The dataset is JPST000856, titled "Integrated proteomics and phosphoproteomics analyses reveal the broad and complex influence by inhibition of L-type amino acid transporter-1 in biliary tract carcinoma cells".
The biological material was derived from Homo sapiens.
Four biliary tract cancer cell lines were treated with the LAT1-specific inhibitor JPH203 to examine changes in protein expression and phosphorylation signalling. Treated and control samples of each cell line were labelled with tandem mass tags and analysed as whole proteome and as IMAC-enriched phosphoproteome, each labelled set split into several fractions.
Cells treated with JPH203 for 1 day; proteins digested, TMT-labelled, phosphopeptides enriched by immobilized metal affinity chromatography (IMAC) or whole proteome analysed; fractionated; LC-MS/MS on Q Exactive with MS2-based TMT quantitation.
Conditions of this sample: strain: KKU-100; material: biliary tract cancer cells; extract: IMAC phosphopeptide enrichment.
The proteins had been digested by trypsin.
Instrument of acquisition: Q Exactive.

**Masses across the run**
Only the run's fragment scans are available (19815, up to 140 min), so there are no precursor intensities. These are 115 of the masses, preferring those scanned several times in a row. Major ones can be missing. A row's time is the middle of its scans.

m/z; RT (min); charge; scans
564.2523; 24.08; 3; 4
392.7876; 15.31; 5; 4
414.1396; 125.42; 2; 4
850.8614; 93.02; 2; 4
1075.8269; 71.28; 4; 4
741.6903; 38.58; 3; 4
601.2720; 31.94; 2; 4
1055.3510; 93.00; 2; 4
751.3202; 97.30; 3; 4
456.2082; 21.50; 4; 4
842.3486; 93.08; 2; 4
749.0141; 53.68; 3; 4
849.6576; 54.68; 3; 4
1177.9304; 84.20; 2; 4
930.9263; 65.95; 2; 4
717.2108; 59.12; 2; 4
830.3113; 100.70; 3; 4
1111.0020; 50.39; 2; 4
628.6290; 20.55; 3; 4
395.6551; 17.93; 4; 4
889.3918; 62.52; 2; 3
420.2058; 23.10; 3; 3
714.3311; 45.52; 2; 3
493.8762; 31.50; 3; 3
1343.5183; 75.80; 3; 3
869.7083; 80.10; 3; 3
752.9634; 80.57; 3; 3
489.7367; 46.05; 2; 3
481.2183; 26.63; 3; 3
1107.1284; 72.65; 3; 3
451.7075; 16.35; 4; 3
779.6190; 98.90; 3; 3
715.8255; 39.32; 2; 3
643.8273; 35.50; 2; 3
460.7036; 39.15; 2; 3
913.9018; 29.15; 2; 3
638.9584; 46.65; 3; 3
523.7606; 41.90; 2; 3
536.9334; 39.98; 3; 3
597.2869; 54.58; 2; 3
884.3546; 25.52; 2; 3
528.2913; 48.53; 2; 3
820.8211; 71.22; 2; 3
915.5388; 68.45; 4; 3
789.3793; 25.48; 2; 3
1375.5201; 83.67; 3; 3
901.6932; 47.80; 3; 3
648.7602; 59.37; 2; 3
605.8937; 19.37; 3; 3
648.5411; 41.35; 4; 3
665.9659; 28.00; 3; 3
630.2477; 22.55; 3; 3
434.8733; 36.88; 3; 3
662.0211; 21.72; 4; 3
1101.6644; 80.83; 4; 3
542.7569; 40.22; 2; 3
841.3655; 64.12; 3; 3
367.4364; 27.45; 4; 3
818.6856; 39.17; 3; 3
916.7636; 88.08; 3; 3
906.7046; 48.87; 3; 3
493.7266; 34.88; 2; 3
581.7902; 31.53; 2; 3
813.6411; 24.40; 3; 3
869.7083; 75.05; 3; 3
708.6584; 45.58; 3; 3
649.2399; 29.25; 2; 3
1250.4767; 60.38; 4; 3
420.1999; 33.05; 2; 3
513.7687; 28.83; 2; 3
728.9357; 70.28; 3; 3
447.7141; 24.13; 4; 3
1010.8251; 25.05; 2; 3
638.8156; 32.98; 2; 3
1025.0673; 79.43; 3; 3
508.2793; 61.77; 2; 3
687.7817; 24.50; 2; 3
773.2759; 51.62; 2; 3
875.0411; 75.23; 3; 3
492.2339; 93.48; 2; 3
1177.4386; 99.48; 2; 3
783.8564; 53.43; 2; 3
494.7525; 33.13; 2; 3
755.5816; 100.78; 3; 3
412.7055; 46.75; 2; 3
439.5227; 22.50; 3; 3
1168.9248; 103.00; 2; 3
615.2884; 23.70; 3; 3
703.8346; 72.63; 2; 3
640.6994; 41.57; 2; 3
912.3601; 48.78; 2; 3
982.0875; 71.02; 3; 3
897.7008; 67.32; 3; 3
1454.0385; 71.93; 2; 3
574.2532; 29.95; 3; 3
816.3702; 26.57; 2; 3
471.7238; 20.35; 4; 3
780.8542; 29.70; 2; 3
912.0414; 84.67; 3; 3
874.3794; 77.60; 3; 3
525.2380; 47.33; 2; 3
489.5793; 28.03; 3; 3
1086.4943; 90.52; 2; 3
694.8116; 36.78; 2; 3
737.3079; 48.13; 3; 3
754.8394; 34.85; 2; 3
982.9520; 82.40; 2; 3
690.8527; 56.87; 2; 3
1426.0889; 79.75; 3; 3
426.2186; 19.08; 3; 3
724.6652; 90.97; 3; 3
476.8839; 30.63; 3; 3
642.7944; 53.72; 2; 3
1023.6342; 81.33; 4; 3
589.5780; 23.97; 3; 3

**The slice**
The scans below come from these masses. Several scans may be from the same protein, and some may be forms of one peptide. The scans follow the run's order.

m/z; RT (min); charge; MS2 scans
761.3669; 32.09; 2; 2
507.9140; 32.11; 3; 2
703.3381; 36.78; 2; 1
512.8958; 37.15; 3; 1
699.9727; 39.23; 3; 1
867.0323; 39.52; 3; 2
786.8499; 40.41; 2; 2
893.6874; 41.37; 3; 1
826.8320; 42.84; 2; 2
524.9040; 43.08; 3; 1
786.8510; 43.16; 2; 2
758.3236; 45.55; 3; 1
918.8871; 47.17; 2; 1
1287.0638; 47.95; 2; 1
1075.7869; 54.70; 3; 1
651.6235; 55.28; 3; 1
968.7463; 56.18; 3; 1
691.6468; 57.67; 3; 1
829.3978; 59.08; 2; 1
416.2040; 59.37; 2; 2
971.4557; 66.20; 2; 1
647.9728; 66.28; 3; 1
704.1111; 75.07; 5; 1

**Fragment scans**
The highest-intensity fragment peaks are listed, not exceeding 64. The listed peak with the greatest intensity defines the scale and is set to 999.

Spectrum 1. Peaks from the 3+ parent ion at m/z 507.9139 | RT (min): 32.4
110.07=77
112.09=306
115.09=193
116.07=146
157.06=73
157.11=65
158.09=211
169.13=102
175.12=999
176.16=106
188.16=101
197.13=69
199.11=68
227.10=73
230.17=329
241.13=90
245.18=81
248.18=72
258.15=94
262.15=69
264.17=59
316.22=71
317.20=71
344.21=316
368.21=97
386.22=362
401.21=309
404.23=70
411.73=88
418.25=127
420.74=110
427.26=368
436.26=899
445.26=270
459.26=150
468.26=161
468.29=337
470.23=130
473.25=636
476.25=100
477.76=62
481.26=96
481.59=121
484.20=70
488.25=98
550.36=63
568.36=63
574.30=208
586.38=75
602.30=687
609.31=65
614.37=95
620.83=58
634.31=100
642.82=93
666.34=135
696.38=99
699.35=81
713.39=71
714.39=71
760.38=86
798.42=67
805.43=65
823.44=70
Candidate: (tmt)-NEEPVRS(ph)PER - very high
Annotation:
110.07=77 (?)
112.09=306 (imm R-NH3)
115.09=193 (?)
116.07=146 (?)
157.06=73 (?)
157.11=65 (y1-H2O)
158.09=211 (y1-NH3)
169.13=102 (?)
175.12=999 (y1)
176.16=106 (?)
188.16=101 (?)
197.13=69 (?)
199.11=68 (?)
227.10=73 (?)
230.17=329 (cleaved tag)
241.13=90 (?)
245.18=81 (?)
248.18=72 (?)
258.15=94 (?)
262.15=69 (?)
264.17=59 (?)
316.22=71 (a1)
317.20=71 (?)
344.21=316 (b1)
368.21=97 (?)
386.22=362 (?)
401.21=309 (y3)
404.23=70 (?)
411.73=88 (y7-H3PO4++)
418.25=127 (?)
420.74=110 (?)
427.26=368 (?)
436.26=899 (?)
445.26=270 (a2)
459.26=150 (?)
468.26=161 (?)
468.29=337 (?)
470.23=130 (y4-H3PO4)
473.25=636 (b2)
476.25=100 (y8-H3PO4++)
477.76=62 (b6++)
481.26=96 (?)
481.59=121 (?)
484.20=70 (?)
488.25=98 (?)
550.36=63 (?)
568.36=63 (?)
574.30=208 (a3)
586.38=75 (?)
602.30=687 (b3)
609.31=65 (?)
614.37=95 (?)
620.83=58 (?)
634.31=100 (?)
642.82=93 (?)
666.34=135 (?)
696.38=99 (?)
699.35=81 (b4)
713.39=71 (?)
714.39=71 (?)
760.38=86 (?)
798.42=67 (b5)
805.43=65 (?)
823.44=70 (?)

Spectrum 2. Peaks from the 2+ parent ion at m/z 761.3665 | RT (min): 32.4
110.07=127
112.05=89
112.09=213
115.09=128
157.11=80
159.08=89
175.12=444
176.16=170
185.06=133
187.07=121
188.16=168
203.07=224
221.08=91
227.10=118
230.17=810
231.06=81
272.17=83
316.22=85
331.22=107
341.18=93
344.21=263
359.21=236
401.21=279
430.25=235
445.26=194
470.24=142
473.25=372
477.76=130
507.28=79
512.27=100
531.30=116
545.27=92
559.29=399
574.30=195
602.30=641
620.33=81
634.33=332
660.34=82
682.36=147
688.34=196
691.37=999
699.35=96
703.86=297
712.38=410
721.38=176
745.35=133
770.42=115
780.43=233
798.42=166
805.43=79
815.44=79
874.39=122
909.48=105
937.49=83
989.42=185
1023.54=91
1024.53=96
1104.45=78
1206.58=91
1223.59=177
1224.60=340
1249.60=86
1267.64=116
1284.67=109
The same neutral mass as scan 1, in a different charge state and at about the same time. Recurring here: scan 1's b1, b2, b3, b4, b5, b6++, y1 and y3.
Candidate: (tmt)-NEEPVRS(ph)PER - very high
Annotation:
110.07=127 (?)
112.05=89 (?)
112.09=213 (imm R-NH3)
115.09=128 (?)
157.11=80 (y1-H2O)
159.08=89 (?)
175.12=444 (y1)
176.16=170 (?)
185.06=133 (?)
187.07=121 (?)
188.16=168 (?)
203.07=224 (?)
221.08=91 (?)
227.10=118 (?)
230.17=810 (cleaved tag)
231.06=81 (?)
272.17=83 (?)
316.22=85 (a1)
331.22=107 (?)
341.18=93 (?)
344.21=263 (b1)
359.21=236 (?)
401.21=279 (y3)
430.25=235 (?)
445.26=194 (a2)
470.24=142 (y4-H3PO4)
473.25=372 (b2)
477.76=130 (b6++)
507.28=79 (?)
512.27=100 (b7-H3PO4++)
531.30=116 (?)
545.27=92 (?)
559.29=399 (?)
574.30=195 (a3)
602.30=641 (b3)
620.33=81 (?)
634.33=332 (?)
660.34=82 (?)
682.36=147 (?)
688.34=196 (?)
691.37=999 (?)
699.35=96 (b4)
703.86=297 (?)
712.38=410 (prec-H3PO4++)
721.38=176 (?)
745.35=133 (?)
770.42=115 (a5)
780.43=233 (?)
798.42=166 (b5)
805.43=79 (?)
815.44=79 (?)
874.39=122 (?)
909.48=105 (?)
937.49=83 (b6-NH3)
989.42=185 (?)
1023.54=91 (b7-H3PO4)
1024.53=96 (?)
1104.45=78 (?)
1206.58=91 (?)
1223.59=177 (?)
1224.60=340 (?)
1249.60=86 (?)
1267.64=116 (?)
1284.67=109 (?)

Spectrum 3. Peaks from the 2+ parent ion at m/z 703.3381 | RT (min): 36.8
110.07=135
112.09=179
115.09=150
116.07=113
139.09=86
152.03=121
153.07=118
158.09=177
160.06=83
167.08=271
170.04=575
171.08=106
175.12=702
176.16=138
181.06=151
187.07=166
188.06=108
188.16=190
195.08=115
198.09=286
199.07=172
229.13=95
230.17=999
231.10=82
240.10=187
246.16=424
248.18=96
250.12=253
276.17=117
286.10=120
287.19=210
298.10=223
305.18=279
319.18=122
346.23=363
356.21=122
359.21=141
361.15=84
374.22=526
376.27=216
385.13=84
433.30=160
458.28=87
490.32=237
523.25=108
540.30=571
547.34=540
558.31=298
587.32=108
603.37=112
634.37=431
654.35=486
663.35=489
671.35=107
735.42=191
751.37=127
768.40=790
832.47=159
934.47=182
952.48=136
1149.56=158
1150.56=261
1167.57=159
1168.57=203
Candidate: (tmt)-GSPS(ph)PPQAEAR - high; or (tmt)-GS(ph)PSPPQAEAR - very low
Annotation for the leading candidate:
110.07=135 (?)
112.09=179 (imm R-NH3)
115.09=150 (?)
116.07=113 (?)
139.09=86 (?)
152.03=121 (?)
153.07=118 (?)
158.09=177 (y1-NH3)
160.06=83 (?)
167.08=271 (?)
170.04=575 (?)
171.08=106 (?)
175.12=702 (y1)
176.16=138 (?)
181.06=151 (?)
187.07=166 (?)
188.06=108 (?)
188.16=190 (?)
195.08=115 (?)
198.09=286 (?)
199.07=172 (?)
229.13=95 (y2-NH3)
230.17=999 (cleaved tag)
231.10=82 (?)
240.10=187 (?)
246.16=424 (y2)
248.18=96 (?)
250.12=253 (?)
276.17=117 (?)
286.10=120 (?)
287.19=210 (b1)
298.10=223 (?)
305.18=279 (?)
319.18=122 (?)
346.23=363 (a2)
356.21=122 (b2-H2O)
359.21=141 (?)
361.15=84 (?)
374.22=526 (b2)
376.27=216 (?)
385.13=84 (?)
433.30=160 (?)
458.28=87 (?)
490.32=237 (?)
523.25=108 (PPQAE internal)
540.30=571 (b4-H3PO4)
547.34=540 (?)
558.31=298 (?)
587.32=108 (?)
603.37=112 (?)
634.37=431 (?)
654.35=486 (prec-H3PO4++)
663.35=489 (?)
671.35=107 (y6)
735.42=191 (?)
751.37=127 (y7-NH3)
768.40=790 (y7)
832.47=159 (?)
934.47=182 (y9-H3PO4)
952.48=136 (?)
1149.56=158 (?)
1150.56=261 (?)
1167.57=159 (?)
1168.57=203 (?)

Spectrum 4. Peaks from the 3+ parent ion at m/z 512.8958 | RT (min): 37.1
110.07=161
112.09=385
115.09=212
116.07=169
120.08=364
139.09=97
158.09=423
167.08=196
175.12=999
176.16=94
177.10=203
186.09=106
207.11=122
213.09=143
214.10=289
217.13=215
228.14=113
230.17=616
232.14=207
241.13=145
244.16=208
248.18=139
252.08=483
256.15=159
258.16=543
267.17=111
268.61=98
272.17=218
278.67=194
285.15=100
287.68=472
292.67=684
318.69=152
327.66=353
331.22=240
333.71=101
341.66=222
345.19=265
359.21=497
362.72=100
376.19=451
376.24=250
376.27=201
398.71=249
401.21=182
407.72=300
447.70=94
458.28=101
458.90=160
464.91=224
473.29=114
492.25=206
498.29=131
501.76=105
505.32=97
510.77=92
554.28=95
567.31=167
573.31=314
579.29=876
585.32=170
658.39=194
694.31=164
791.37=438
Candidate: (tmt)-ERS(ph)PDSFSM(ox)R - very high
Annotation:
110.07=161 (?)
112.09=385 (imm R-NH3)
115.09=212 (?)
116.07=169 (?)
120.08=364 (imm F)
139.09=97 (?)
158.09=423 (y1-NH3)
167.08=196 (?)
175.12=999 (y1)
176.16=94 (?)
177.10=203 (?)
186.09=106 (?)
207.11=122 (?)
213.09=143 (?)
214.10=289 (?)
217.13=215 (?)
228.14=113 (?)
230.17=616 (cleaved tag)
232.14=207 (?)
241.13=145 (?)
244.16=208 (?)
248.18=139 (?)
252.08=483 (?)
256.15=159 (?)
258.16=543 (b2++)
267.17=111 (?)
268.61=98 (?)
272.17=218 (?)
278.67=194 (?)
285.15=100 (?)
287.68=472 (?)
292.67=684 (b3-H3PO4++)
318.69=152 (?)
327.66=353 (?)
331.22=240 (a1)
333.71=101 (?)
341.66=222 (b3++)
345.19=265 (y3-CH4SO)
359.21=497 (b1)
362.72=100 (?)
376.19=451 (?)
376.24=250 (?)
376.27=201 (?)
398.71=249 (b5-H3PO4++)
401.21=182 (?)
407.72=300 (?)
447.70=94 (b5++)
458.28=101 (?)
458.90=160 (?)
464.91=224 (?)
473.29=114 (?)
492.25=206 (y4-CH4SO)
498.29=131 (b2-NH3)
501.76=105 (?)
505.32=97 (?)
510.77=92 (?)
554.28=95 (?)
567.31=167 (?)
573.31=314 (?)
579.29=876 (y5-CH4SO)
585.32=170 (?)
658.39=194 (?)
694.31=164 (y6-CH4SO)
791.37=438 (y7-CH4SO)

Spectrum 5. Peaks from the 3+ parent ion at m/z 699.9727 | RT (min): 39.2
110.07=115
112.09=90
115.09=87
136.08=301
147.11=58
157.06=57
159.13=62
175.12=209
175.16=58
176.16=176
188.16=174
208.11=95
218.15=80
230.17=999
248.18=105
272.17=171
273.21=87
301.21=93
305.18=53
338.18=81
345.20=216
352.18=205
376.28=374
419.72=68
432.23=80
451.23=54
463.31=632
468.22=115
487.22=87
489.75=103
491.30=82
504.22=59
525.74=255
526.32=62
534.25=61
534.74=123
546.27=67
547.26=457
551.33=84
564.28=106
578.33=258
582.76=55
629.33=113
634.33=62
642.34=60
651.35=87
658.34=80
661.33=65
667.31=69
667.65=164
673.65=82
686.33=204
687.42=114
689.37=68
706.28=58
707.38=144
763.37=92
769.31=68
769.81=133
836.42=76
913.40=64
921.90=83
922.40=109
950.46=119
Candidate: (tmt)-DSDRYS(ph)DNEEDSK(tmt) - very high
Annotation:
110.07=115 (?)
112.09=90 (imm R-NH3)
115.09=87 (?)
136.08=301 (imm Y)
147.11=58 (?)
157.06=57 (?)
159.13=62 (?)
175.12=209 (?)
175.16=58 (?)
176.16=176 (?)
188.16=174 (?)
208.11=95 (?)
218.15=80 (?)
230.17=999 (cleaved tag)
248.18=105 (?)
272.17=171 (?)
273.21=87 (?)
301.21=93 (?)
305.18=53 (?)
338.18=81 (?)
345.20=216 (b1)
352.18=205 (b4++)
376.28=374 (y1)
419.72=68 (?)
432.23=80 (b2)
451.23=54 (?)
463.31=632 (y2)
468.22=115 (b6-H3PO4++)
487.22=87 (?)
489.75=103 (?)
491.30=82 (?)
504.22=59 (?)
525.74=255 (b7-H3PO4++)
526.32=62 (?)
534.25=61 (?)
534.74=123 (?)
546.27=67 (?)
547.26=457 (b3)
551.33=84 (?)
564.28=106 (?)
578.33=258 (y3)
582.76=55 (b8-H3PO4++)
629.33=113 (?)
634.33=62 (?)
642.34=60 (?)
651.35=87 (?)
658.34=80 (?)
661.33=65 (?)
667.31=69 (prec-H3PO4+++)
667.65=164 (prec-H3PO4+++ M+1)
673.65=82 (?)
686.33=204 (b4-NH3)
687.42=114 (?)
689.37=68 (y4-H2O)
706.28=58 (?)
707.38=144 (y4)
763.37=92 (?)
769.31=68 (b11-H3PO4++)
769.81=133 (?)
836.42=76 (y5)
913.40=64 (?)
921.90=83 (?)
922.40=109 (?)
950.46=119 (y6)

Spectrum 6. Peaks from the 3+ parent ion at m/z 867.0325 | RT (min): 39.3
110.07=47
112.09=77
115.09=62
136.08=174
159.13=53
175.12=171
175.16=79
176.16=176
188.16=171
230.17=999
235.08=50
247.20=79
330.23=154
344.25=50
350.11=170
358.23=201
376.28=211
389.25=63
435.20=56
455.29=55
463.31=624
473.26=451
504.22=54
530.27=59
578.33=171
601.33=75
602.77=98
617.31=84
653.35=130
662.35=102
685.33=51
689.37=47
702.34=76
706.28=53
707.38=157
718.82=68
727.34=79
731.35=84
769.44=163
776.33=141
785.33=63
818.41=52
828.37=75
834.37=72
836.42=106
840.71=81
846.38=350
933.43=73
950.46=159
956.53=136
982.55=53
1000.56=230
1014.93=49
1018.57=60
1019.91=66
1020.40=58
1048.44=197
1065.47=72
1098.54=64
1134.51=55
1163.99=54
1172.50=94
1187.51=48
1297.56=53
Against scan 5, this peptide measures about 501.18 Da heavier. Shared peaks include that scan's y1, y2, y3, y4, y5 and y6. Shifted by that mass, divided by the ion's charge: scan 5's b1 to 846.38 (b6 here), b3 to 1048.44 (b8 here), b4++ to 602.77 (b9++ here).
Candidate: (tmt)-QN(deam)GSNDSDRY(ph)SDNEEDSK(tmt) - high
Annotation:
110.07=47 (?)
112.09=77 (imm R-NH3)
115.09=62 (?)
136.08=174 (imm Y)
159.13=53 (?)
175.12=171 (?)
175.16=79 (?)
176.16=176 (?)
188.16=171 (?)
230.17=999 (cleaved tag)
235.08=50 (?)
247.20=79 (?)
330.23=154 (a1)
344.25=50 (?)
350.11=170 (?)
358.23=201 (b1)
376.28=211 (y1)
389.25=63 (?)
435.20=56 (?)
455.29=55 (?)
463.31=624 (y2)
473.26=451 (b2)
504.22=54 (?)
530.27=59 (b3)
578.33=171 (y3)
601.33=75 (?)
602.77=98 (b9++)
617.31=84 (b4)
653.35=130 (?)
662.35=102 (?)
685.33=51 (?)
689.37=47 (y4-H2O)
702.34=76 (?)
706.28=53 (?)
707.38=157 (y4)
718.82=68 (?)
727.34=79 (?)
731.35=84 (b5)
769.44=163 (?)
776.33=141 (y10++)
785.33=63 (?)
818.41=52 (y5-H2O)
828.37=75 (b6-H2O)
834.37=72 (prec-H3PO4+++)
836.42=106 (y5)
840.71=81 (?)
846.38=350 (b6)
933.43=73 (?)
950.46=159 (y6)
956.53=136 (?)
982.55=53 (?)
1000.56=230 (?)
1014.93=49 (?)
1018.57=60 (?)
1019.91=66 (?)
1020.40=58 (?)
1048.44=197 (b8)
1065.47=72 (?)
1098.54=64 (?)
1134.51=55 (y8-H2O)
1163.99=54 (?)
1172.50=94 (?)
1187.51=48 (b9-NH3)
1297.56=53 (?)

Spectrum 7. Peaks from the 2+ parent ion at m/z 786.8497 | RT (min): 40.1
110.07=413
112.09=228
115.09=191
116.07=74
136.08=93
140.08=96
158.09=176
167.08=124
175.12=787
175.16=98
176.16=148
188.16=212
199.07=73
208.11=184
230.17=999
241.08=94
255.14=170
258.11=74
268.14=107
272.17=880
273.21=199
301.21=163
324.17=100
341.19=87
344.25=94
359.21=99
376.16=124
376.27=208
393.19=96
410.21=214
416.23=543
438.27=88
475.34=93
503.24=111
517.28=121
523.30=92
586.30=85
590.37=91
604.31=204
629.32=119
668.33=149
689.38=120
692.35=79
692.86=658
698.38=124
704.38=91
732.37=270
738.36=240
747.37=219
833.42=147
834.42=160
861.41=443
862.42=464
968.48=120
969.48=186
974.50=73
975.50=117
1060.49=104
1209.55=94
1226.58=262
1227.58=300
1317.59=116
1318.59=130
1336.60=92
Candidate: (tmt)-ADTSQEIC(cam)S(ph)PR - very high
Annotation:
110.07=413 (?)
112.09=228 (imm R-NH3)
115.09=191 (?)
116.07=74 (?)
136.08=93 (?)
140.08=96 (?)
158.09=176 (y1-NH3)
167.08=124 (?)
175.12=787 (y1)
175.16=98 (?)
176.16=148 (?)
188.16=212 (?)
199.07=73 (?)
208.11=184 (?)
230.17=999 (cleaved tag)
241.08=94 (?)
255.14=170 (y2-NH3)
258.11=74 (?)
268.14=107 (?)
272.17=880 (y2)
273.21=199 (a1)
301.21=163 (b1)
324.17=100 (?)
341.19=87 (y3-H3PO4)
344.25=94 (?)
359.21=99 (?)
376.16=124 (?)
376.27=208 (?)
393.19=96 (?)
410.21=214 (?)
416.23=543 (b2)
438.27=88 (?)
475.34=93 (?)
503.24=111 (?)
517.28=121 (b3)
523.30=92 (?)
586.30=85 (b4-H2O)
590.37=91 (?)
604.31=204 (b4)
629.32=119 (?)
668.33=149 (?)
689.38=120 (?)
692.35=79 (?)
692.86=658 (?)
698.38=124 (?)
704.38=91 (a5)
732.37=270 (b5)
738.36=240 (?)
747.37=219 (?)
833.42=147 (a6)
834.42=160 (?)
861.41=443 (b6)
862.42=464 (b6 M+1)
968.48=120 (?)
969.48=186 (?)
974.50=73 (b7)
975.50=117 (?)
1060.49=104 (?)
1209.55=94 (?)
1226.58=262 (?)
1227.58=300 (?)
1317.59=116 (?)
1318.59=130 (?)
1336.60=92 (?)

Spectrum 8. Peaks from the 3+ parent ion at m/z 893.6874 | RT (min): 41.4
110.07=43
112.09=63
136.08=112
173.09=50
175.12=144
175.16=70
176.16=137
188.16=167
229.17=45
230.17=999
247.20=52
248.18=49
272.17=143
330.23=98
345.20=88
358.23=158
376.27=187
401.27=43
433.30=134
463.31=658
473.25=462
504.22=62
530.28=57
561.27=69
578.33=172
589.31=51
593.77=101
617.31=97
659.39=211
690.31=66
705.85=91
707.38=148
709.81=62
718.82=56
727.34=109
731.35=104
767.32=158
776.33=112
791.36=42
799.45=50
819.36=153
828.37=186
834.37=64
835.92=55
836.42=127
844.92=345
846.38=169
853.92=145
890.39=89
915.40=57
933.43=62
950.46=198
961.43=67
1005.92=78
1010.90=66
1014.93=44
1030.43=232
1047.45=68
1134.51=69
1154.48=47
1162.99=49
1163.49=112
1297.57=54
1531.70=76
Against scan 6, the neutral mass is about 79.96 Da heavier. The peaks in common include that scan's b3, y1, y2, y3, y4, y5, y6 and y10++.
Candidate: (tmt)-QN(deam)GS(ph)NDSDRY(ph)SDNEEDSK(tmt) - high
Annotation:
110.07=43 (?)
112.09=63 (imm R-NH3)
136.08=112 (imm Y)
173.09=50 (?)
175.12=144 (?)
175.16=70 (?)
176.16=137 (?)
188.16=167 (?)
229.17=45 (?)
230.17=999 (cleaved tag)
247.20=52 (?)
248.18=49 (?)
272.17=143 (?)
330.23=98 (a1)
345.20=88 (?)
358.23=158 (b1)
376.27=187 (y1)
401.27=43 (?)
433.30=134 (?)
463.31=658 (y2)
473.25=462 (b2)
504.22=62 (?)
530.28=57 (b3)
561.27=69 (?)
578.33=172 (y3)
589.31=51 (?)
593.77=101 (b9-H3PO4++)
617.31=97 (?)
659.39=211 (?)
690.31=66 (?)
705.85=91 (?)
707.38=148 (y4)
709.81=62 (?)
718.82=56 (?)
727.34=109 (?)
731.35=104 (?)
767.32=158 (y10-H2O++)
776.33=112 (y10++)
791.36=42 (?)
799.45=50 (?)
819.36=153 (?)
828.37=186 (b6-H3PO4)
834.37=64 (?)
835.92=55 (?)
836.42=127 (y5)
844.92=345 (?)
846.38=169 (?)
853.92=145 (?)
890.39=89 (?)
915.40=57 (b7-H3PO4)
933.43=62 (y6-NH3)
950.46=198 (y6)
961.43=67 (?)
1005.92=78 (?)
1010.90=66 (?)
1014.93=44 (?)
1030.43=232 (b8-H3PO4)
1047.45=68 (?)
1134.51=69 (y8-H2O)
1154.48=47 (?)
1162.99=49 (?)
1163.49=112 (?)
1297.57=54 (?)
1531.70=76 (?)

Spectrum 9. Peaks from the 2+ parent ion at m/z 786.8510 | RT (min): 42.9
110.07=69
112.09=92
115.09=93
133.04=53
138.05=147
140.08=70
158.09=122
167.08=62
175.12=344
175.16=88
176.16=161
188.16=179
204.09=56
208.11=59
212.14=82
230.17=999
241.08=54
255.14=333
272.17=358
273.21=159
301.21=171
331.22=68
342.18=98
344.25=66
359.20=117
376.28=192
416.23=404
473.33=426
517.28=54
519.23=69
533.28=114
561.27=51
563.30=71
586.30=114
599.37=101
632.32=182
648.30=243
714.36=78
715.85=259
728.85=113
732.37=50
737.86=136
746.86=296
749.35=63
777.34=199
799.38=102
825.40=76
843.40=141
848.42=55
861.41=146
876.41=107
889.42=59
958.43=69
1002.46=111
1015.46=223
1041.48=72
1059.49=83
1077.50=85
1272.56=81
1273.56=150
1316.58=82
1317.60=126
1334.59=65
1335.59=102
The same precursor as scan 7, but 3 min later. A modification may sit on another residue here, which would move the fragments between the two sites. Recurring here: scan 7's b1, b2, b3, y1 and y2.
Candidate: (tmt)-ADTS(ph)QEIC(cam)SPR - very high
Annotation:
110.07=69 (?)
112.09=92 (imm R-NH3)
115.09=93 (?)
133.04=53 (imm C(cam))
138.05=147 (?)
140.08=70 (?)
158.09=122 (y1-NH3)
167.08=62 (?)
175.12=344 (y1)
175.16=88 (?)
176.16=161 (?)
188.16=179 (?)
204.09=56 (?)
208.11=59 (?)
212.14=82 (?)
230.17=999 (cleaved tag)
241.08=54 (?)
255.14=333 (y2-NH3)
272.17=358 (y2)
273.21=159 (a1)
301.21=171 (b1)
331.22=68 (?)
342.18=98 (y3-NH3)
344.25=66 (?)
359.20=117 (y3)
376.28=192 (?)
416.23=404 (b2)
473.33=426 (?)
517.28=54 (b3)
519.23=69 (y4)
533.28=114 (?)
561.27=51 (?)
563.30=71 (?)
586.30=114 (b4-H3PO4)
599.37=101 (?)
632.32=182 (y5)
648.30=243 (?)
714.36=78 (b5-H3PO4)
715.85=259 (?)
728.85=113 (?)
732.37=50 (?)
737.86=136 (prec-H3PO4++)
746.86=296 (?)
749.35=63 (?)
777.34=199 (?)
799.38=102 (?)
825.40=76 (?)
843.40=141 (b6-H3PO4)
848.42=55 (?)
861.41=146 (?)
876.41=107 (?)
889.42=59 (y7)
958.43=69 (y8-H3PO4)
1002.46=111 (?)
1015.46=223 (?)
1041.48=72 (?)
1059.49=83 (y9-H3PO4)
1077.50=85 (?)
1272.56=81 (?)
1273.56=150 (?)
1316.58=82 (?)
1317.60=126 (?)
1334.59=65 (?)
1335.59=102 (?)

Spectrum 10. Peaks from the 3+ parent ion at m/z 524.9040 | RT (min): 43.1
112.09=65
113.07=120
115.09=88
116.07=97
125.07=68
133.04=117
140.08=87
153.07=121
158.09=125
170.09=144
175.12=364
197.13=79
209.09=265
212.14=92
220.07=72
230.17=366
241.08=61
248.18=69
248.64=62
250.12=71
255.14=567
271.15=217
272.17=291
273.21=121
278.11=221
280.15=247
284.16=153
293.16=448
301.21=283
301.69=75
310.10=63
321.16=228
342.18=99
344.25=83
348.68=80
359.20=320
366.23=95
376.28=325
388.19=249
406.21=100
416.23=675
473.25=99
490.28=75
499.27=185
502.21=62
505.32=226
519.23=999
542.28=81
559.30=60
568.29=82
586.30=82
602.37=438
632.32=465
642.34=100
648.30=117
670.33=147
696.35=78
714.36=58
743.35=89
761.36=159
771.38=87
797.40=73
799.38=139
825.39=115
Same neutral mass as scan 9, at another charge and at about the same time. A modification may sit on another residue here, which would move the fragments between the two sites. The peaks in common include that scan's b1, b2, y1, y2, y3, y4 and y5.
Candidate: (tmt)-ADT(ph)SQEIC(cam)SPR - moderate; or (tmt)-ADTS(ph)QEIC(cam)SPR - very low
Annotation for the leading candidate:
112.09=65 (imm R-NH3)
113.07=120 (?)
115.09=88 (?)
116.07=97 (?)
125.07=68 (?)
133.04=117 (imm C(cam))
140.08=87 (?)
153.07=121 (?)
158.09=125 (y1-NH3)
170.09=144 (?)
175.12=364 (y1)
197.13=79 (?)
209.09=265 (?)
212.14=92 (?)
220.07=72 (?)
230.17=366 (cleaved tag)
241.08=61 (?)
248.18=69 (?)
248.64=62 (?)
250.12=71 (?)
255.14=567 (y2-NH3)
271.15=217 (?)
272.17=291 (y2)
273.21=121 (a1)
278.11=221 (?)
280.15=247 (?)
284.16=153 (?)
293.16=448 (?)
301.21=283 (b1)
301.69=75 (?)
310.10=63 (?)
321.16=228 (?)
342.18=99 (y3-NH3)
344.25=83 (?)
348.68=80 (?)
359.20=320 (y3)
366.23=95 (?)
376.28=325 (?)
388.19=249 (?)
406.21=100 (?)
416.23=675 (b2)
473.25=99 (?)
490.28=75 (?)
499.27=185 (b3-H3PO4)
502.21=62 (y4-NH3)
505.32=226 (?)
519.23=999 (y4)
542.28=81 (?)
559.30=60 (?)
568.29=82 (?)
586.30=82 (b4-H3PO4)
602.37=438 (?)
632.32=465 (y5)
642.34=100 (?)
648.30=117 (?)
670.33=147 (?)
696.35=78 (?)
714.36=58 (b5-H3PO4)
743.35=89 (y6-H2O)
761.36=159 (y6)
771.38=87 (?)
797.40=73 (?)
799.38=139 (?)
825.39=115 (?)

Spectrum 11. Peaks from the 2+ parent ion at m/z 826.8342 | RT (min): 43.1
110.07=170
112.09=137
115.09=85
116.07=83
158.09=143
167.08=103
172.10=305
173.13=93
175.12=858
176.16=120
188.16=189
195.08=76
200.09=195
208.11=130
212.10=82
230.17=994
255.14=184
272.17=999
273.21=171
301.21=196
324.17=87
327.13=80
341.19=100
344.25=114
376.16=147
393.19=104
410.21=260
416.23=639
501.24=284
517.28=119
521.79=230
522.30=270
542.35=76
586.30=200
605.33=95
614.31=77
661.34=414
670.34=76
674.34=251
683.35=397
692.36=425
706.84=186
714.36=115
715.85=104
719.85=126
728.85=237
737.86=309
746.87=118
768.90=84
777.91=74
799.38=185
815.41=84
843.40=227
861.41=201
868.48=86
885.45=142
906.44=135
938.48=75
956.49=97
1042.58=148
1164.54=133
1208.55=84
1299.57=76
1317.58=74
Relative to scan 9, this peptide measures about 79.97 Da heavier. The peaks in common include that scan's b1, b2, b3, y1 and y2.
Candidate: (tmt)-ADTS(ph)QEIC(cam)S(ph)PR - very high
Annotation:
110.07=170 (?)
112.09=137 (imm R-NH3)
115.09=85 (?)
116.07=83 (?)
158.09=143 (y1-NH3)
167.08=103 (?)
172.10=305 (?)
173.13=93 (?)
175.12=858 (y1)
176.16=120 (?)
188.16=189 (?)
195.08=76 (?)
200.09=195 (?)
208.11=130 (?)
212.10=82 (?)
230.17=994 (cleaved tag)
255.14=184 (y2-NH3)
272.17=999 (y2)
273.21=171 (a1)
301.21=196 (b1)
324.17=87 (?)
327.13=80 (?)
341.19=100 (y3-H3PO4)
344.25=114 (?)
376.16=147 (?)
393.19=104 (?)
410.21=260 (?)
416.23=639 (b2)
501.24=284 (?)
517.28=119 (b3)
521.79=230 (?)
522.30=270 (?)
542.35=76 (?)
586.30=200 (b4-H3PO4)
605.33=95 (?)
614.31=77 (y5-H3PO4)
661.34=414 (?)
670.34=76 (?)
674.34=251 (?)
683.35=397 (?)
692.36=425 (?)
706.84=186 (?)
714.36=115 (b5-H3PO4)
715.85=104 (?)
719.85=126 (?)
728.85=237 (?)
737.86=309 (?)
746.87=118 (?)
768.90=84 (?)
777.91=74 (?)
799.38=185 (?)
815.41=84 (?)
843.40=227 (b6-H3PO4)
861.41=201 (?)
868.48=86 (?)
885.45=142 (?)
906.44=135 (?)
938.48=75 (?)
956.49=97 (b7-H3PO4)
1042.58=148 (?)
1164.54=133 (?)
1208.55=84 (?)
1299.57=76 (?)
1317.58=74 (?)

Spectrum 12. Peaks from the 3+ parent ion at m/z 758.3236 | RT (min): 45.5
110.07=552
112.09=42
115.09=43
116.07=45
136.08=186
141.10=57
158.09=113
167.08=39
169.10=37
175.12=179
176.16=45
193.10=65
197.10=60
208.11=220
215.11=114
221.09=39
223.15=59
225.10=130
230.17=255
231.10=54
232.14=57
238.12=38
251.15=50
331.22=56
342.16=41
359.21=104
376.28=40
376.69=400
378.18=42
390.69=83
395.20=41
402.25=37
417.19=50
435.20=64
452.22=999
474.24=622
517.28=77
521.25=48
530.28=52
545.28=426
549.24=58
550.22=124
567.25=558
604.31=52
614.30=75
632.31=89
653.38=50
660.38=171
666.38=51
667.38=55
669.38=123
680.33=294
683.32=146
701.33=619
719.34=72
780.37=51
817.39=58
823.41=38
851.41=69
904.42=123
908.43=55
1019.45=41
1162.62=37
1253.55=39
Candidate: (tmt)-EDASSPAGT(ph)EDSHLN(deam)GYGR - high
Annotation:
110.07=552 (imm H)
112.09=42 (imm R-NH3)
115.09=43 (?)
116.07=45 (?)
136.08=186 (imm Y)
141.10=57 (PA-CO internal)
158.09=113 (y1-NH3)
167.08=39 (?)
169.10=37 (PA internal)
175.12=179 (y1)
176.16=45 (?)
193.10=65 (GY-CO internal)
197.10=60 (SH-CO internal)
208.11=220 (?)
215.11=114 (y2-NH3)
221.09=39 (GY internal)
223.15=59 (HL-CO internal)
225.10=130 (SH internal)
230.17=255 (cleaved tag)
231.10=54 (?)
232.14=57 (y2)
238.12=38 (?)
251.15=50 (HL internal)
331.22=56 (a1)
342.16=41 (?)
359.21=104 (b1)
376.28=40 (?)
376.69=400 (?)
378.18=42 (y3-NH3)
390.69=83 (?)
395.20=41 (y3)
402.25=37 (?)
417.19=50 (?)
435.20=64 (y4-NH3)
452.22=999 (y4)
474.24=622 (b2)
517.28=77 (a3)
521.25=48 (?)
530.28=52 (?)
545.28=426 (b3)
549.24=58 (?)
550.22=124 (y5-NH3)
567.25=558 (y5)
604.31=52 (a4)
614.30=75 (b4-H2O)
632.31=89 (b4)
653.38=50 (?)
660.38=171 (?)
666.38=51 (?)
667.38=55 (?)
669.38=123 (?)
680.33=294 (y6)
683.32=146 (?)
701.33=619 (b5-H2O)
719.34=72 (b5)
780.37=51 (?)
817.39=58 (y7)
823.41=38 (?)
851.41=69 (?)
904.42=123 (y8)
908.43=55 (?)
1019.45=41 (y9)
1162.62=37 (?)
1253.55=39 (?)

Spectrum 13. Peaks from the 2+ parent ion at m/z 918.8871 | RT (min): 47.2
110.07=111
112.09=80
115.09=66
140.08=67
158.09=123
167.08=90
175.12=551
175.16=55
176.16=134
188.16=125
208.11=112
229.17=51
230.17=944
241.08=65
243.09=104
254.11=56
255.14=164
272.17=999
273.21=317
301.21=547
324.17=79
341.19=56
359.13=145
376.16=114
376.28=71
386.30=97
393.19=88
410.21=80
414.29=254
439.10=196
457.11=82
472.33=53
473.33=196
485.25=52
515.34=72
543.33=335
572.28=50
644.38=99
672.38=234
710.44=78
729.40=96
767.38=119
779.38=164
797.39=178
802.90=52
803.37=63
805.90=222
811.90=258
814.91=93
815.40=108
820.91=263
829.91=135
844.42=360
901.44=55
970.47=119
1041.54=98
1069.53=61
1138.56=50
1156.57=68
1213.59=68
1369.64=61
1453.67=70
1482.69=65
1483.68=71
Candidate: (tmt)-ALEEGDGS(ph)VSGSS(ph)PR - high; or (tmt)-ALEEGDGSVS(ph)GSS(ph)PR - very low
Annotation for the leading candidate:
110.07=111 (?)
112.09=80 (imm R-NH3)
115.09=66 (?)
140.08=67 (?)
158.09=123 (y1-NH3)
167.08=90 (?)
175.12=551 (y1)
175.16=55 (?)
176.16=134 (?)
188.16=125 (?)
208.11=112 (?)
229.17=51 (?)
230.17=944 (cleaved tag)
241.08=65 (?)
243.09=104 (?)
254.11=56 (?)
255.14=164 (y2-NH3)
272.17=999 (y2)
273.21=317 (a1)
301.21=547 (b1)
324.17=79 (?)
341.19=56 (y3-H3PO4)
359.13=145 (?)
376.16=114 (y7-H2O++)
376.28=71 (?)
386.30=97 (a2)
393.19=88 (?)
410.21=80 (?)
414.29=254 (b2)
439.10=196 (?)
457.11=82 (?)
472.33=53 (?)
473.33=196 (?)
485.25=52 (y5-H3PO4)
515.34=72 (a3)
543.33=335 (b3)
572.28=50 (y6-H3PO4)
644.38=99 (a4)
672.38=234 (b4)
710.44=78 (?)
729.40=96 (b5)
767.38=119 (?)
779.38=164 (?)
797.39=178 (?)
802.90=52 (?)
803.37=63 (?)
805.90=222 (?)
811.90=258 (?)
814.91=93 (?)
815.40=108 (?)
820.91=263 (?)
829.91=135 (?)
844.42=360 (b6)
901.44=55 (b7)
970.47=119 (b8-H3PO4)
1041.54=98 (?)
1069.53=61 (b9-H3PO4)
1138.56=50 (?)
1156.57=68 (b10-H3PO4)
1213.59=68 (b11-H3PO4)
1369.64=61 (?)
1453.67=70 (?)
1482.69=65 (?)
1483.68=71 (?)

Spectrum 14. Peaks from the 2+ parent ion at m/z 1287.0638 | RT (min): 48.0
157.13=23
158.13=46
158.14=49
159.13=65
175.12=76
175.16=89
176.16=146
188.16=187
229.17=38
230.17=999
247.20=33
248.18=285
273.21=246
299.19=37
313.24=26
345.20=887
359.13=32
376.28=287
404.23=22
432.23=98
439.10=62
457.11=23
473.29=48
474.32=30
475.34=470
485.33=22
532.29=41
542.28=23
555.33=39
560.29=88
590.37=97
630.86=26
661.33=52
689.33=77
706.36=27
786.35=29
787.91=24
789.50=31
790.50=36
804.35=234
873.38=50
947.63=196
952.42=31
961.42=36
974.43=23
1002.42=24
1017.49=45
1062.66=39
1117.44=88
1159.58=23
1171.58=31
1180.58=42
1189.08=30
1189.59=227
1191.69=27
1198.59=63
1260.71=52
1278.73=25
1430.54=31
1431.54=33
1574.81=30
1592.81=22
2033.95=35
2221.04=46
Candidate: none found

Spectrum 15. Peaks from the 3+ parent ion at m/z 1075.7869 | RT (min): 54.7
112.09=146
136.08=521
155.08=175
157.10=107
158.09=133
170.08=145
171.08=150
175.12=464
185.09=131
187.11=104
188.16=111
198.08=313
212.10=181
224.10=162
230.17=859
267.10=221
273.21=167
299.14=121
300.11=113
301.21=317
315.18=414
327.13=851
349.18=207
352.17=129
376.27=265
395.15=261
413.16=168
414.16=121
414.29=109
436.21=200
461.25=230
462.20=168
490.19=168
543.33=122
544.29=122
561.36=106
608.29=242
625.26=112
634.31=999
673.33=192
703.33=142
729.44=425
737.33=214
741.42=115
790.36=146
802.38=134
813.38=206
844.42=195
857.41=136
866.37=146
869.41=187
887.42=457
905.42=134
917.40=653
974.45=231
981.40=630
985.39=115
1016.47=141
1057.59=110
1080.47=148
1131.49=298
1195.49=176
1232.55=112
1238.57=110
Candidate: unassigned

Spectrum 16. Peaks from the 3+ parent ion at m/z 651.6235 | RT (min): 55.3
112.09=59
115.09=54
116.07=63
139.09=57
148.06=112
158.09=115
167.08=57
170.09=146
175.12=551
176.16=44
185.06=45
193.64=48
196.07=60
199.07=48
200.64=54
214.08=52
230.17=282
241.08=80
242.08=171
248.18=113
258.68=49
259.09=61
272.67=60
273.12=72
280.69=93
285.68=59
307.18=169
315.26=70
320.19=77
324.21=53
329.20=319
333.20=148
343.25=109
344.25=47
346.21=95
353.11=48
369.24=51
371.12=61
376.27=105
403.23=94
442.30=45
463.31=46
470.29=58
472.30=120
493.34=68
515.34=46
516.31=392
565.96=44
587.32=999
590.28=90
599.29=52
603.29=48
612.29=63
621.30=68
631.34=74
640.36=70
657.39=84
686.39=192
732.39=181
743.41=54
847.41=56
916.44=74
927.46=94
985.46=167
Candidate: (tmt)-RTT(ph)SPSS(ph)DTDLLDR - low; or (tmt)-RTTS(ph)PSS(ph)DTDLLDR - very low; or (tmt)-RTT(ph)SPS(ph)SDTDLLDR - very low; or (tmt)-RT(ph)TSPSS(ph)DTDLLDR - very low
Annotation for the leading candidate:
112.09=59 (imm R-NH3)
115.09=54 (?)
116.07=63 (?)
139.09=57 (?)
148.06=112 (?)
158.09=115 (y1-NH3)
167.08=57 (?)
170.09=146 (?)
175.12=551 (y1)
176.16=44 (?)
185.06=45 (?)
193.64=48 (b1++)
196.07=60 (?)
199.07=48 (?)
200.64=54 (?)
214.08=52 (?)
230.17=282 (cleaved tag)
241.08=80 (?)
242.08=171 (?)
248.18=113 (?)
258.68=49 (?)
259.09=61 (?)
272.67=60 (?)
273.12=72 (y2-NH3)
280.69=93 (?)
285.68=59 (b3-H3PO4++)
307.18=169 (?)
315.26=70 (?)
320.19=77 (?)
324.21=53 (?)
329.20=319 (b4-H3PO4++)
333.20=148 (?)
343.25=109 (?)
344.25=47 (?)
346.21=95 (?)
353.11=48 (?)
369.24=51 (?)
371.12=61 (?)
376.27=105 (?)
403.23=94 (y3)
442.30=45 (?)
463.31=46 (?)
470.29=58 (b2-NH3)
472.30=120 (?)
493.34=68 (?)
515.34=46 (?)
516.31=392 (y4)
565.96=44 (?)
587.32=999 (?)
590.28=90 (?)
599.29=52 (?)
603.29=48 (?)
612.29=63 (?)
621.30=68 (?)
631.34=74 (y5)
640.36=70 (?)
657.39=84 (b4-H3PO4)
686.39=192 (?)
732.39=181 (y6)
743.41=54 (?)
847.41=56 (y7)
916.44=74 (y8-H3PO4)
927.46=94 (?)
985.46=167 (?)

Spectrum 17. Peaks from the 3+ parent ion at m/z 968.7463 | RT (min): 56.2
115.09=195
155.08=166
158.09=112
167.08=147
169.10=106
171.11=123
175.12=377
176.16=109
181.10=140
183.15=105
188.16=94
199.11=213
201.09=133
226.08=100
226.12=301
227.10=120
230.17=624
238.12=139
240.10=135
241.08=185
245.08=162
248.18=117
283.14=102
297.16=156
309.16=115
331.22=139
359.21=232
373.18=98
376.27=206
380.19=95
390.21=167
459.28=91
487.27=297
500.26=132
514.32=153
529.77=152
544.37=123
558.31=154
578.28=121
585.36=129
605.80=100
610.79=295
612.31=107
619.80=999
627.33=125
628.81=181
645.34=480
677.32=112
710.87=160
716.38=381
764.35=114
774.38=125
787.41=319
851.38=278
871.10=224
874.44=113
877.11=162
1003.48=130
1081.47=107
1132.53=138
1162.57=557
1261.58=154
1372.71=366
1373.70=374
Candidate: (tmt)-EQGTES(ph)RS(ph)ST(ph)PLPTISSSAENTR - low; or (tmt)-EQGTES(ph)RSS(ph)T(ph)PLPTISSSAENTR - low; or (tmt)-EQGTES(ph)RS(ph)S(ph)TPLPTISSSAENTR - very low; or (tmt)-EQGTESRS(ph)S(ph)T(ph)PLPTISSSAENTR - very low
Annotation for the leading candidate:
115.09=195 (?)
155.08=166 (?)
158.09=112 (y1-NH3)
167.08=147 (?)
169.10=106 (?)
171.11=123 (?)
175.12=377 (y1)
176.16=109 (?)
181.10=140 (?)
183.15=105 (?)
188.16=94 (?)
199.11=213 (?)
201.09=133 (?)
226.08=100 (?)
226.12=301 (?)
227.10=120 (?)
230.17=624 (cleaved tag)
238.12=139 (?)
240.10=135 (?)
241.08=185 (?)
245.08=162 (?)
248.18=117 (?)
283.14=102 (?)
297.16=156 (?)
309.16=115 (?)
331.22=139 (a1)
359.21=232 (b1)
373.18=98 (y3-NH3)
376.27=206 (?)
380.19=95 (?)
390.21=167 (y3)
459.28=91 (a2)
487.27=297 (b2)
500.26=132 (b7-H3PO4++)
514.32=153 (?)
529.77=152 (?)
544.37=123 (?)
558.31=154 (?)
578.28=121 (?)
585.36=129 (?)
605.80=100 (?)
610.79=295 (?)
612.31=107 (?)
619.80=999 (?)
627.33=125 (b4-H2O)
628.81=181 (?)
645.34=480 (b4)
677.32=112 (y6)
710.87=160 (?)
716.38=381 (?)
764.35=114 (y7)
774.38=125 (b5)
787.41=319 (?)
851.38=278 (y8)
871.10=224 (?)
874.44=113 (?)
877.11=162 (?)
1003.48=130 (?)
1081.47=107 (y19-H3PO4++)
1132.53=138 (?)
1162.57=557 (y11)
1261.58=154 (?)
1372.71=366 (y13)
1373.70=374 (y13 M+1)

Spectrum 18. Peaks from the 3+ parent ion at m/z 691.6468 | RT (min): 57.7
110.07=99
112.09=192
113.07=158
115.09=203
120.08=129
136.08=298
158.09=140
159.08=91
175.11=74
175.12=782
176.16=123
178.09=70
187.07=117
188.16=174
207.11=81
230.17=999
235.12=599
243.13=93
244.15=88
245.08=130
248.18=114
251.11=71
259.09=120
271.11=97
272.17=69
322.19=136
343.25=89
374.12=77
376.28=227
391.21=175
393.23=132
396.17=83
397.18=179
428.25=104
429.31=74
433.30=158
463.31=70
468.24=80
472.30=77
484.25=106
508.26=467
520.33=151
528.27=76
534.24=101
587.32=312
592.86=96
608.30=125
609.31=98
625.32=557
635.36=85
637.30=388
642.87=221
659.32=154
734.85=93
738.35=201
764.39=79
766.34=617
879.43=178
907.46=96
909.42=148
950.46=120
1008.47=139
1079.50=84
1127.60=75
Candidate: (tmt)-YDEELEGERPHS(ph)FR - very high
Annotation:
110.07=99 (imm H)
112.09=192 (imm R-NH3)
113.07=158 (?)
115.09=203 (?)
120.08=129 (imm F)
136.08=298 (imm Y)
158.09=140 (y1-NH3)
159.08=91 (?)
175.11=74 (?)
175.12=782 (y1)
176.16=123 (?)
178.09=70 (?)
187.07=117 (?)
188.16=174 (?)
207.11=81 (?)
230.17=999 (cleaved tag)
235.12=599 (?)
243.13=93 (?)
244.15=88 (?)
245.08=130 (?)
248.18=114 (?)
251.11=71 (?)
259.09=120 (?)
271.11=97 (?)
272.17=69 (?)
322.19=136 (y2)
343.25=89 (?)
374.12=77 (DEE internal)
376.28=227 (?)
391.21=175 (y3-H3PO4)
393.23=132 (b1)
396.17=83 (?)
397.18=179 (?)
428.25=104 (?)
429.31=74 (?)
433.30=158 (?)
463.31=70 (?)
468.24=80 (?)
472.30=77 (?)
484.25=106 (y8-H3PO4++)
508.26=467 (b2)
520.33=151 (?)
528.27=76 (y4-H3PO4)
534.24=101 (?)
587.32=312 (?)
592.86=96 (?)
608.30=125 (?)
609.31=98 (a3)
625.32=557 (y5-H3PO4)
635.36=85 (?)
637.30=388 (b3)
642.87=221 (?)
659.32=154 (?)
734.85=93 (?)
738.35=201 (a4)
764.39=79 (?)
766.34=617 (b4)
879.43=178 (b5)
907.46=96 (?)
909.42=148 (?)
950.46=120 (?)
1008.47=139 (b6)
1079.50=84 (?)
1127.60=75 (?)

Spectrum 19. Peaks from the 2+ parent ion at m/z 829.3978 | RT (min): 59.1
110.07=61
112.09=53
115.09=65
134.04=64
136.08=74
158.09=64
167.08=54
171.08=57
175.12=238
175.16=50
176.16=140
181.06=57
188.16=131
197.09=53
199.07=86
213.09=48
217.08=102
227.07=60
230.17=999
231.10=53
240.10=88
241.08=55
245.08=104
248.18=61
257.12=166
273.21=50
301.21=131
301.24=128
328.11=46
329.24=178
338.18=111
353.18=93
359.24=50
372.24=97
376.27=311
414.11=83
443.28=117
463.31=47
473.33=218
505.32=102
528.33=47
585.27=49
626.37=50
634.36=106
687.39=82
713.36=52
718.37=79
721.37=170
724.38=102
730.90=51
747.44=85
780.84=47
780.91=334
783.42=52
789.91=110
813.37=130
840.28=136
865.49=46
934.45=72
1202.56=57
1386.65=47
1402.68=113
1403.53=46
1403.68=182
Candidate: (tmt)-VVT(ph)DTDETELAR - high
Annotation:
110.07=61 (?)
112.09=53 (imm R-NH3)
115.09=65 (?)
134.04=64 (?)
136.08=74 (?)
158.09=64 (y1-NH3)
167.08=54 (?)
171.08=57 (?)
175.12=238 (y1)
175.16=50 (?)
176.16=140 (?)
181.06=57 (?)
188.16=131 (?)
197.09=53 (?)
199.07=86 (?)
213.09=48 (?)
217.08=102 (?)
227.07=60 (?)
230.17=999 (cleaved tag)
231.10=53 (?)
240.10=88 (?)
241.08=55 (?)
245.08=104 (?)
248.18=61 (?)
257.12=166 (?)
273.21=50 (?)
301.21=131 (?)
301.24=128 (a1)
328.11=46 (?)
329.24=178 (b1)
338.18=111 (?)
353.18=93 (?)
359.24=50 (y3)
372.24=97 (?)
376.27=311 (?)
414.11=83 (?)
443.28=117 (?)
463.31=47 (?)
473.33=218 (?)
505.32=102 (?)
528.33=47 (?)
585.27=49 (?)
626.37=50 (b4-H3PO4)
634.36=106 (?)
687.39=82 (?)
713.36=52 (?)
718.37=79 (y6)
721.37=170 (?)
724.38=102 (?)
730.90=51 (?)
747.44=85 (?)
780.84=47 (?)
780.91=334 (?)
783.42=52 (?)
789.91=110 (?)
813.37=130 (?)
840.28=136 (?)
865.49=46 (?)
934.45=72 (y8)
1202.56=57 (?)
1386.65=47 (?)
1402.68=113 (?)
1403.53=46 (?)
1403.68=182 (?)

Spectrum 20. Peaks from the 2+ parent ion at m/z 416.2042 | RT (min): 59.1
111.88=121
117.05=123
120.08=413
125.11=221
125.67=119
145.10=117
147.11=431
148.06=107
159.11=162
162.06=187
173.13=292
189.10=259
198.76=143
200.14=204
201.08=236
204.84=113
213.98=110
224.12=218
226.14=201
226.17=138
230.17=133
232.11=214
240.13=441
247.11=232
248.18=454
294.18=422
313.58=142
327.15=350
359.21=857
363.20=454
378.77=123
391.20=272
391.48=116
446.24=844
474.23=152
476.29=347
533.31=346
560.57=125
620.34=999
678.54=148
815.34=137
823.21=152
Candidate: unidentified

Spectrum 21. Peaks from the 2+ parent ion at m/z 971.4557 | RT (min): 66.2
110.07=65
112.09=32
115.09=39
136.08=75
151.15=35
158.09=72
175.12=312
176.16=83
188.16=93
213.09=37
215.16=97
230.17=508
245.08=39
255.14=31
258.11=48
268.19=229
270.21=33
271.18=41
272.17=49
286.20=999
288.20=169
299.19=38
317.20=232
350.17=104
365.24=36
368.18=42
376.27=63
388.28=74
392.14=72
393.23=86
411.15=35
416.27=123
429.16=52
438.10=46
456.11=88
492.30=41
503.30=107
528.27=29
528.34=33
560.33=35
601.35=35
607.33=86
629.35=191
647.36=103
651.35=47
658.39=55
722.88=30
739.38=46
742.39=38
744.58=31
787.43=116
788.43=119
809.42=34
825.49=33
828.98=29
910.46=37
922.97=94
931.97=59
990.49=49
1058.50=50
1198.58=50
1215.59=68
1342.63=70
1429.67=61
Candidate: (tmt)-SVSGS(ph)PESDELQELR - high; or (tmt)-SVSGSPES(ph)DELQELR - very low
Annotation for the leading candidate:
110.07=65 (?)
112.09=32 (imm R-NH3)
115.09=39 (?)
136.08=75 (?)
151.15=35 (?)
158.09=72 (y1-NH3)
175.12=312 (y1)
176.16=83 (?)
188.16=93 (?)
213.09=37 (?)
215.16=97 (?)
230.17=508 (cleaved tag)
245.08=39 (?)
255.14=31 (?)
258.11=48 (?)
268.19=229 (?)
270.21=33 (?)
271.18=41 (y2-NH3)
272.17=49 (?)
286.20=999 (?)
288.20=169 (y2)
299.19=38 (?)
317.20=232 (b1)
350.17=104 (?)
365.24=36 (?)
368.18=42 (?)
376.27=63 (?)
388.28=74 (a2)
392.14=72 (?)
393.23=86 (?)
411.15=35 (?)
416.27=123 (b2)
429.16=52 (PESD internal)
438.10=46 (?)
456.11=88 (?)
492.30=41 (?)
503.30=107 (b3)
528.27=29 (y4-NH3)
528.34=33 (?)
560.33=35 (b4)
601.35=35 (?)
607.33=86 (?)
629.35=191 (b5-H3PO4)
647.36=103 (?)
651.35=47 (?)
658.39=55 (y5)
722.88=30 (?)
739.38=46 (?)
742.39=38 (?)
744.58=31 (?)
787.43=116 (y6)
788.43=119 (y6 M+1)
809.42=34 (?)
825.49=33 (?)
828.98=29 (?)
910.46=37 (?)
922.97=94 (?)
931.97=59 (?)
990.49=49 (?)
1058.50=50 (?)
1198.58=50 (?)
1215.59=68 (y10)
1342.63=70 (?)
1429.67=61 (?)

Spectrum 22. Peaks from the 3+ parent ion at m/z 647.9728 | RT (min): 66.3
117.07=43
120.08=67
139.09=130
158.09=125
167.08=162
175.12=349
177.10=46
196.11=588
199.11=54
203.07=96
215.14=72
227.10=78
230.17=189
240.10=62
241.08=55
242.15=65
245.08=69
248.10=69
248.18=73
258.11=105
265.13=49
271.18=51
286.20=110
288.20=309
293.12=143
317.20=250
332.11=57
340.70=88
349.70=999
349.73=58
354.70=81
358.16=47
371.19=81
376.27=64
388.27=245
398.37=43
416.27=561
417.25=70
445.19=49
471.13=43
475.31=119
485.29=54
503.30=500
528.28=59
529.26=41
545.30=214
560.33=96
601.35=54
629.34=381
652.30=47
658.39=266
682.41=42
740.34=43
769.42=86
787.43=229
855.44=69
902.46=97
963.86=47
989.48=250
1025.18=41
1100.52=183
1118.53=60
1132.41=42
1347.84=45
Same neutral mass as scan 21, in a different charge state and at about the same time. Recurring here: scan 21's b1, b2, b3, b4, y1, y2, y5 and y6.
Candidate: (tmt)-SVSGS(ph)PESDELQELR - very high
Annotation:
117.07=43 (?)
120.08=67 (?)
139.09=130 (?)
158.09=125 (y1-NH3)
167.08=162 (?)
175.12=349 (y1)
177.10=46 (?)
196.11=588 (?)
199.11=54 (PE-CO internal)
203.07=96 (SD internal)
215.14=72 (?)
227.10=78 (PE internal)
230.17=189 (cleaved tag)
240.10=62 (QE-H2O internal)
241.08=55 (?)
242.15=65 (LQ internal)
245.08=69 (DE internal)
248.10=69 (?)
248.18=73 (?)
258.11=105 (QE internal)
265.13=49 (?)
271.18=51 (y2-NH3)
286.20=110 (?)
288.20=309 (y2)
293.12=143 (?)
317.20=250 (b1)
332.11=57 (ESD internal)
340.70=88 (?)
349.70=999 (?)
349.73=58 (?)
354.70=81 (?)
358.16=47 (DEL internal)
371.19=81 (ELQ internal)
376.27=64 (?)
388.27=245 (a2)
398.37=43 (?)
416.27=561 (b2)
417.25=70 (y3)
445.19=49 (SDEL internal)
471.13=43 (?)
475.31=119 (a3)
485.29=54 (b3-H2O)
503.30=500 (b3)
528.28=59 (y4-NH3)
529.26=41 (?)
545.30=214 (y4)
560.33=96 (b4)
601.35=54 (?)
629.34=381 (b5-H3PO4)
652.30=47 (?)
658.39=266 (y5)
682.41=42 (?)
740.34=43 (?)
769.42=86 (y6-H2O)
787.43=229 (y6)
855.44=69 (b7-H3PO4)
902.46=97 (y7)
963.86=47 (?)
989.48=250 (y8)
1025.18=41 (?)
1100.52=183 (y9-H2O)
1118.53=60 (y9)
1132.41=42 (?)
1347.84=45 (?)

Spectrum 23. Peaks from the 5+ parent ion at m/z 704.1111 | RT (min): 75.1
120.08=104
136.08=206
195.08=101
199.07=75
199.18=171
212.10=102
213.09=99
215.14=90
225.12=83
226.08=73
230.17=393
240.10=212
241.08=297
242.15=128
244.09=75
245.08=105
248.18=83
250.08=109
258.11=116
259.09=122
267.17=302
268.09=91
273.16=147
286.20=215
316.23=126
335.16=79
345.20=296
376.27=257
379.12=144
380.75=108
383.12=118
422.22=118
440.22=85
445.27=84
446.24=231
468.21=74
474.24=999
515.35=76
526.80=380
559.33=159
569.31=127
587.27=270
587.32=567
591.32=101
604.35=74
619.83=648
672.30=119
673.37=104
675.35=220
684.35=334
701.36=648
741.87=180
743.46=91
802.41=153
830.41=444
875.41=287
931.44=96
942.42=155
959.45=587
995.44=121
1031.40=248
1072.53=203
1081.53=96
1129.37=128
Candidate: (tmt)-DELNEELIQEES(ph)S(ph)EDEGEYEEVRK(tmt) - very high
Annotation:
120.08=104 (?)
136.08=206 (imm Y)
195.08=101 (?)
199.07=75 (?)
199.18=171 (?)
212.10=102 (?)
213.09=99 (?)
215.14=90 (?)
225.12=83 (?)
226.08=73 (NE-H2O internal)
230.17=393 (cleaved tag)
240.10=212 (QE-H2O internal)
241.08=297 (EE-H2O internal)
242.15=128 (IQ internal)
244.09=75 (NE internal)
245.08=105 (ED internal)
248.18=83 (?)
250.08=109 (?)
258.11=116 (QE internal)
259.09=122 (EE internal)
267.17=302 (?)
268.09=91 (?)
273.16=147 (?)
286.20=215 (?)
316.23=126 (y3++)
335.16=79 (?)
345.20=296 (b1)
376.27=257 (y1)
379.12=144 (?)
380.75=108 (y4++)
383.12=118 (?)
422.22=118 (?)
440.22=85 (?)
445.27=84 (y5++)
446.24=231 (a2)
468.21=74 (?)
474.24=999 (b2)
515.35=76 (y2-NH3)
526.80=380 (y6++)
559.33=159 (a3)
569.31=127 (b3-H2O)
587.27=270 (?)
587.32=567 (b3)
591.32=101 (y7++)
604.35=74 (?)
619.83=648 (y8++)
672.30=119 (?)
673.37=104 (a4)
675.35=220 (y9-H2O++)
684.35=334 (y9++)
701.36=648 (b4)
741.87=180 (y10++)
743.46=91 (y4-NH3)
802.41=153 (a5)
830.41=444 (b5)
875.41=287 (?)
931.44=96 (?)
942.42=155 (b6-NH3)
959.45=587 (b6)
995.44=121 (?)
1031.40=248 (?)
1072.53=203 (b7)
1081.53=96 (?)
1129.37=128 (?)

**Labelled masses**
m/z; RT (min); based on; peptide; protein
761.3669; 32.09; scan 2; (tmt)-NEEPVRS(ph)PER; SMARCC1
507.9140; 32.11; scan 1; (tmt)-NEEPVRS(ph)PER; SMARCC1
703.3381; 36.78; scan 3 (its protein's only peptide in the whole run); (tmt)-GSPS(ph)PPQAEAR (site uncertain); SHKBP1 (rests on one peptide)
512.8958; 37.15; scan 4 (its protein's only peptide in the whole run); (tmt)-ERS(ph)PDSFSM(ox)R; RPGR (rests on one peptide)
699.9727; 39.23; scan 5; (tmt)-DSDRYS(ph)DNEEDSK(tmt); TMPO
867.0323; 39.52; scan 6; (tmt)-QN(deam)GSNDSDRY(ph)SDNEEDSK(tmt); TMPO
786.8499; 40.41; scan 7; (tmt)-ADTSQEIC(cam)S(ph)PR; NUP98
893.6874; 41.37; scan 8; (tmt)-QN(deam)GS(ph)NDSDRY(ph)SDNEEDSK(tmt); TMPO
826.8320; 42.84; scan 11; (tmt)-ADTS(ph)QEIC(cam)S(ph)PR; NUP98
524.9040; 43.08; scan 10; (tmt)-ADT(ph)SQEIC(cam)SPR (site uncertain); NUP98
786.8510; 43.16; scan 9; (tmt)-ADTS(ph)QEIC(cam)SPR; NUP98
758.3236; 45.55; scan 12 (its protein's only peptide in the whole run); (tmt)-EDASSPAGT(ph)EDSHLN(deam)GYGR; BNC2 (rests on one peptide)
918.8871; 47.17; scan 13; (tmt)-ALEEGDGS(ph)VSGSS(ph)PR (site uncertain); FNBP4
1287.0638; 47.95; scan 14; unassigned; -
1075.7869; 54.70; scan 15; unassigned; -
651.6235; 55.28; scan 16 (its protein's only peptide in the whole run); (tmt)-RTT(ph)SPSS(ph)DTDLLDR (site uncertain); PHF12 (rests on one peptide)
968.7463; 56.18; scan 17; (tmt)-EQGTES(ph)RS(ph)ST(ph)PLPTISSSAENTR (site uncertain); TMPO
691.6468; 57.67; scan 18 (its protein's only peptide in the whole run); (tmt)-YDEELEGERPHS(ph)FR; SART1 (rests on one peptide)
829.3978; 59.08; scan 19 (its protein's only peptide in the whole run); (tmt)-VVT(ph)DTDETELAR; EIF2S1 (rests on one peptide)
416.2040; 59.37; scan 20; unassigned; -
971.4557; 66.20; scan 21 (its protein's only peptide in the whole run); (tmt)-SVSGS(ph)PESDELQELR (site uncertain); TICRR (rests on one peptide)
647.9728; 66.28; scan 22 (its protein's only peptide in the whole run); (tmt)-SVSGS(ph)PESDELQELR; TICRR (rests on one peptide)
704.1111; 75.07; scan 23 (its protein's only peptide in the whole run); (tmt)-DELNEELIQEES(ph)S(ph)EDEGEYEEVRK(tmt); NEMF (rests on one peptide)

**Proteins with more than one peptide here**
- Scans 5, 6, 8 and 17: 3 peptides of Lamina-associated polypeptide 2, isoforms beta/gamma (TMPO, P42167). These scans cover residues 151-191 of its 454 residues.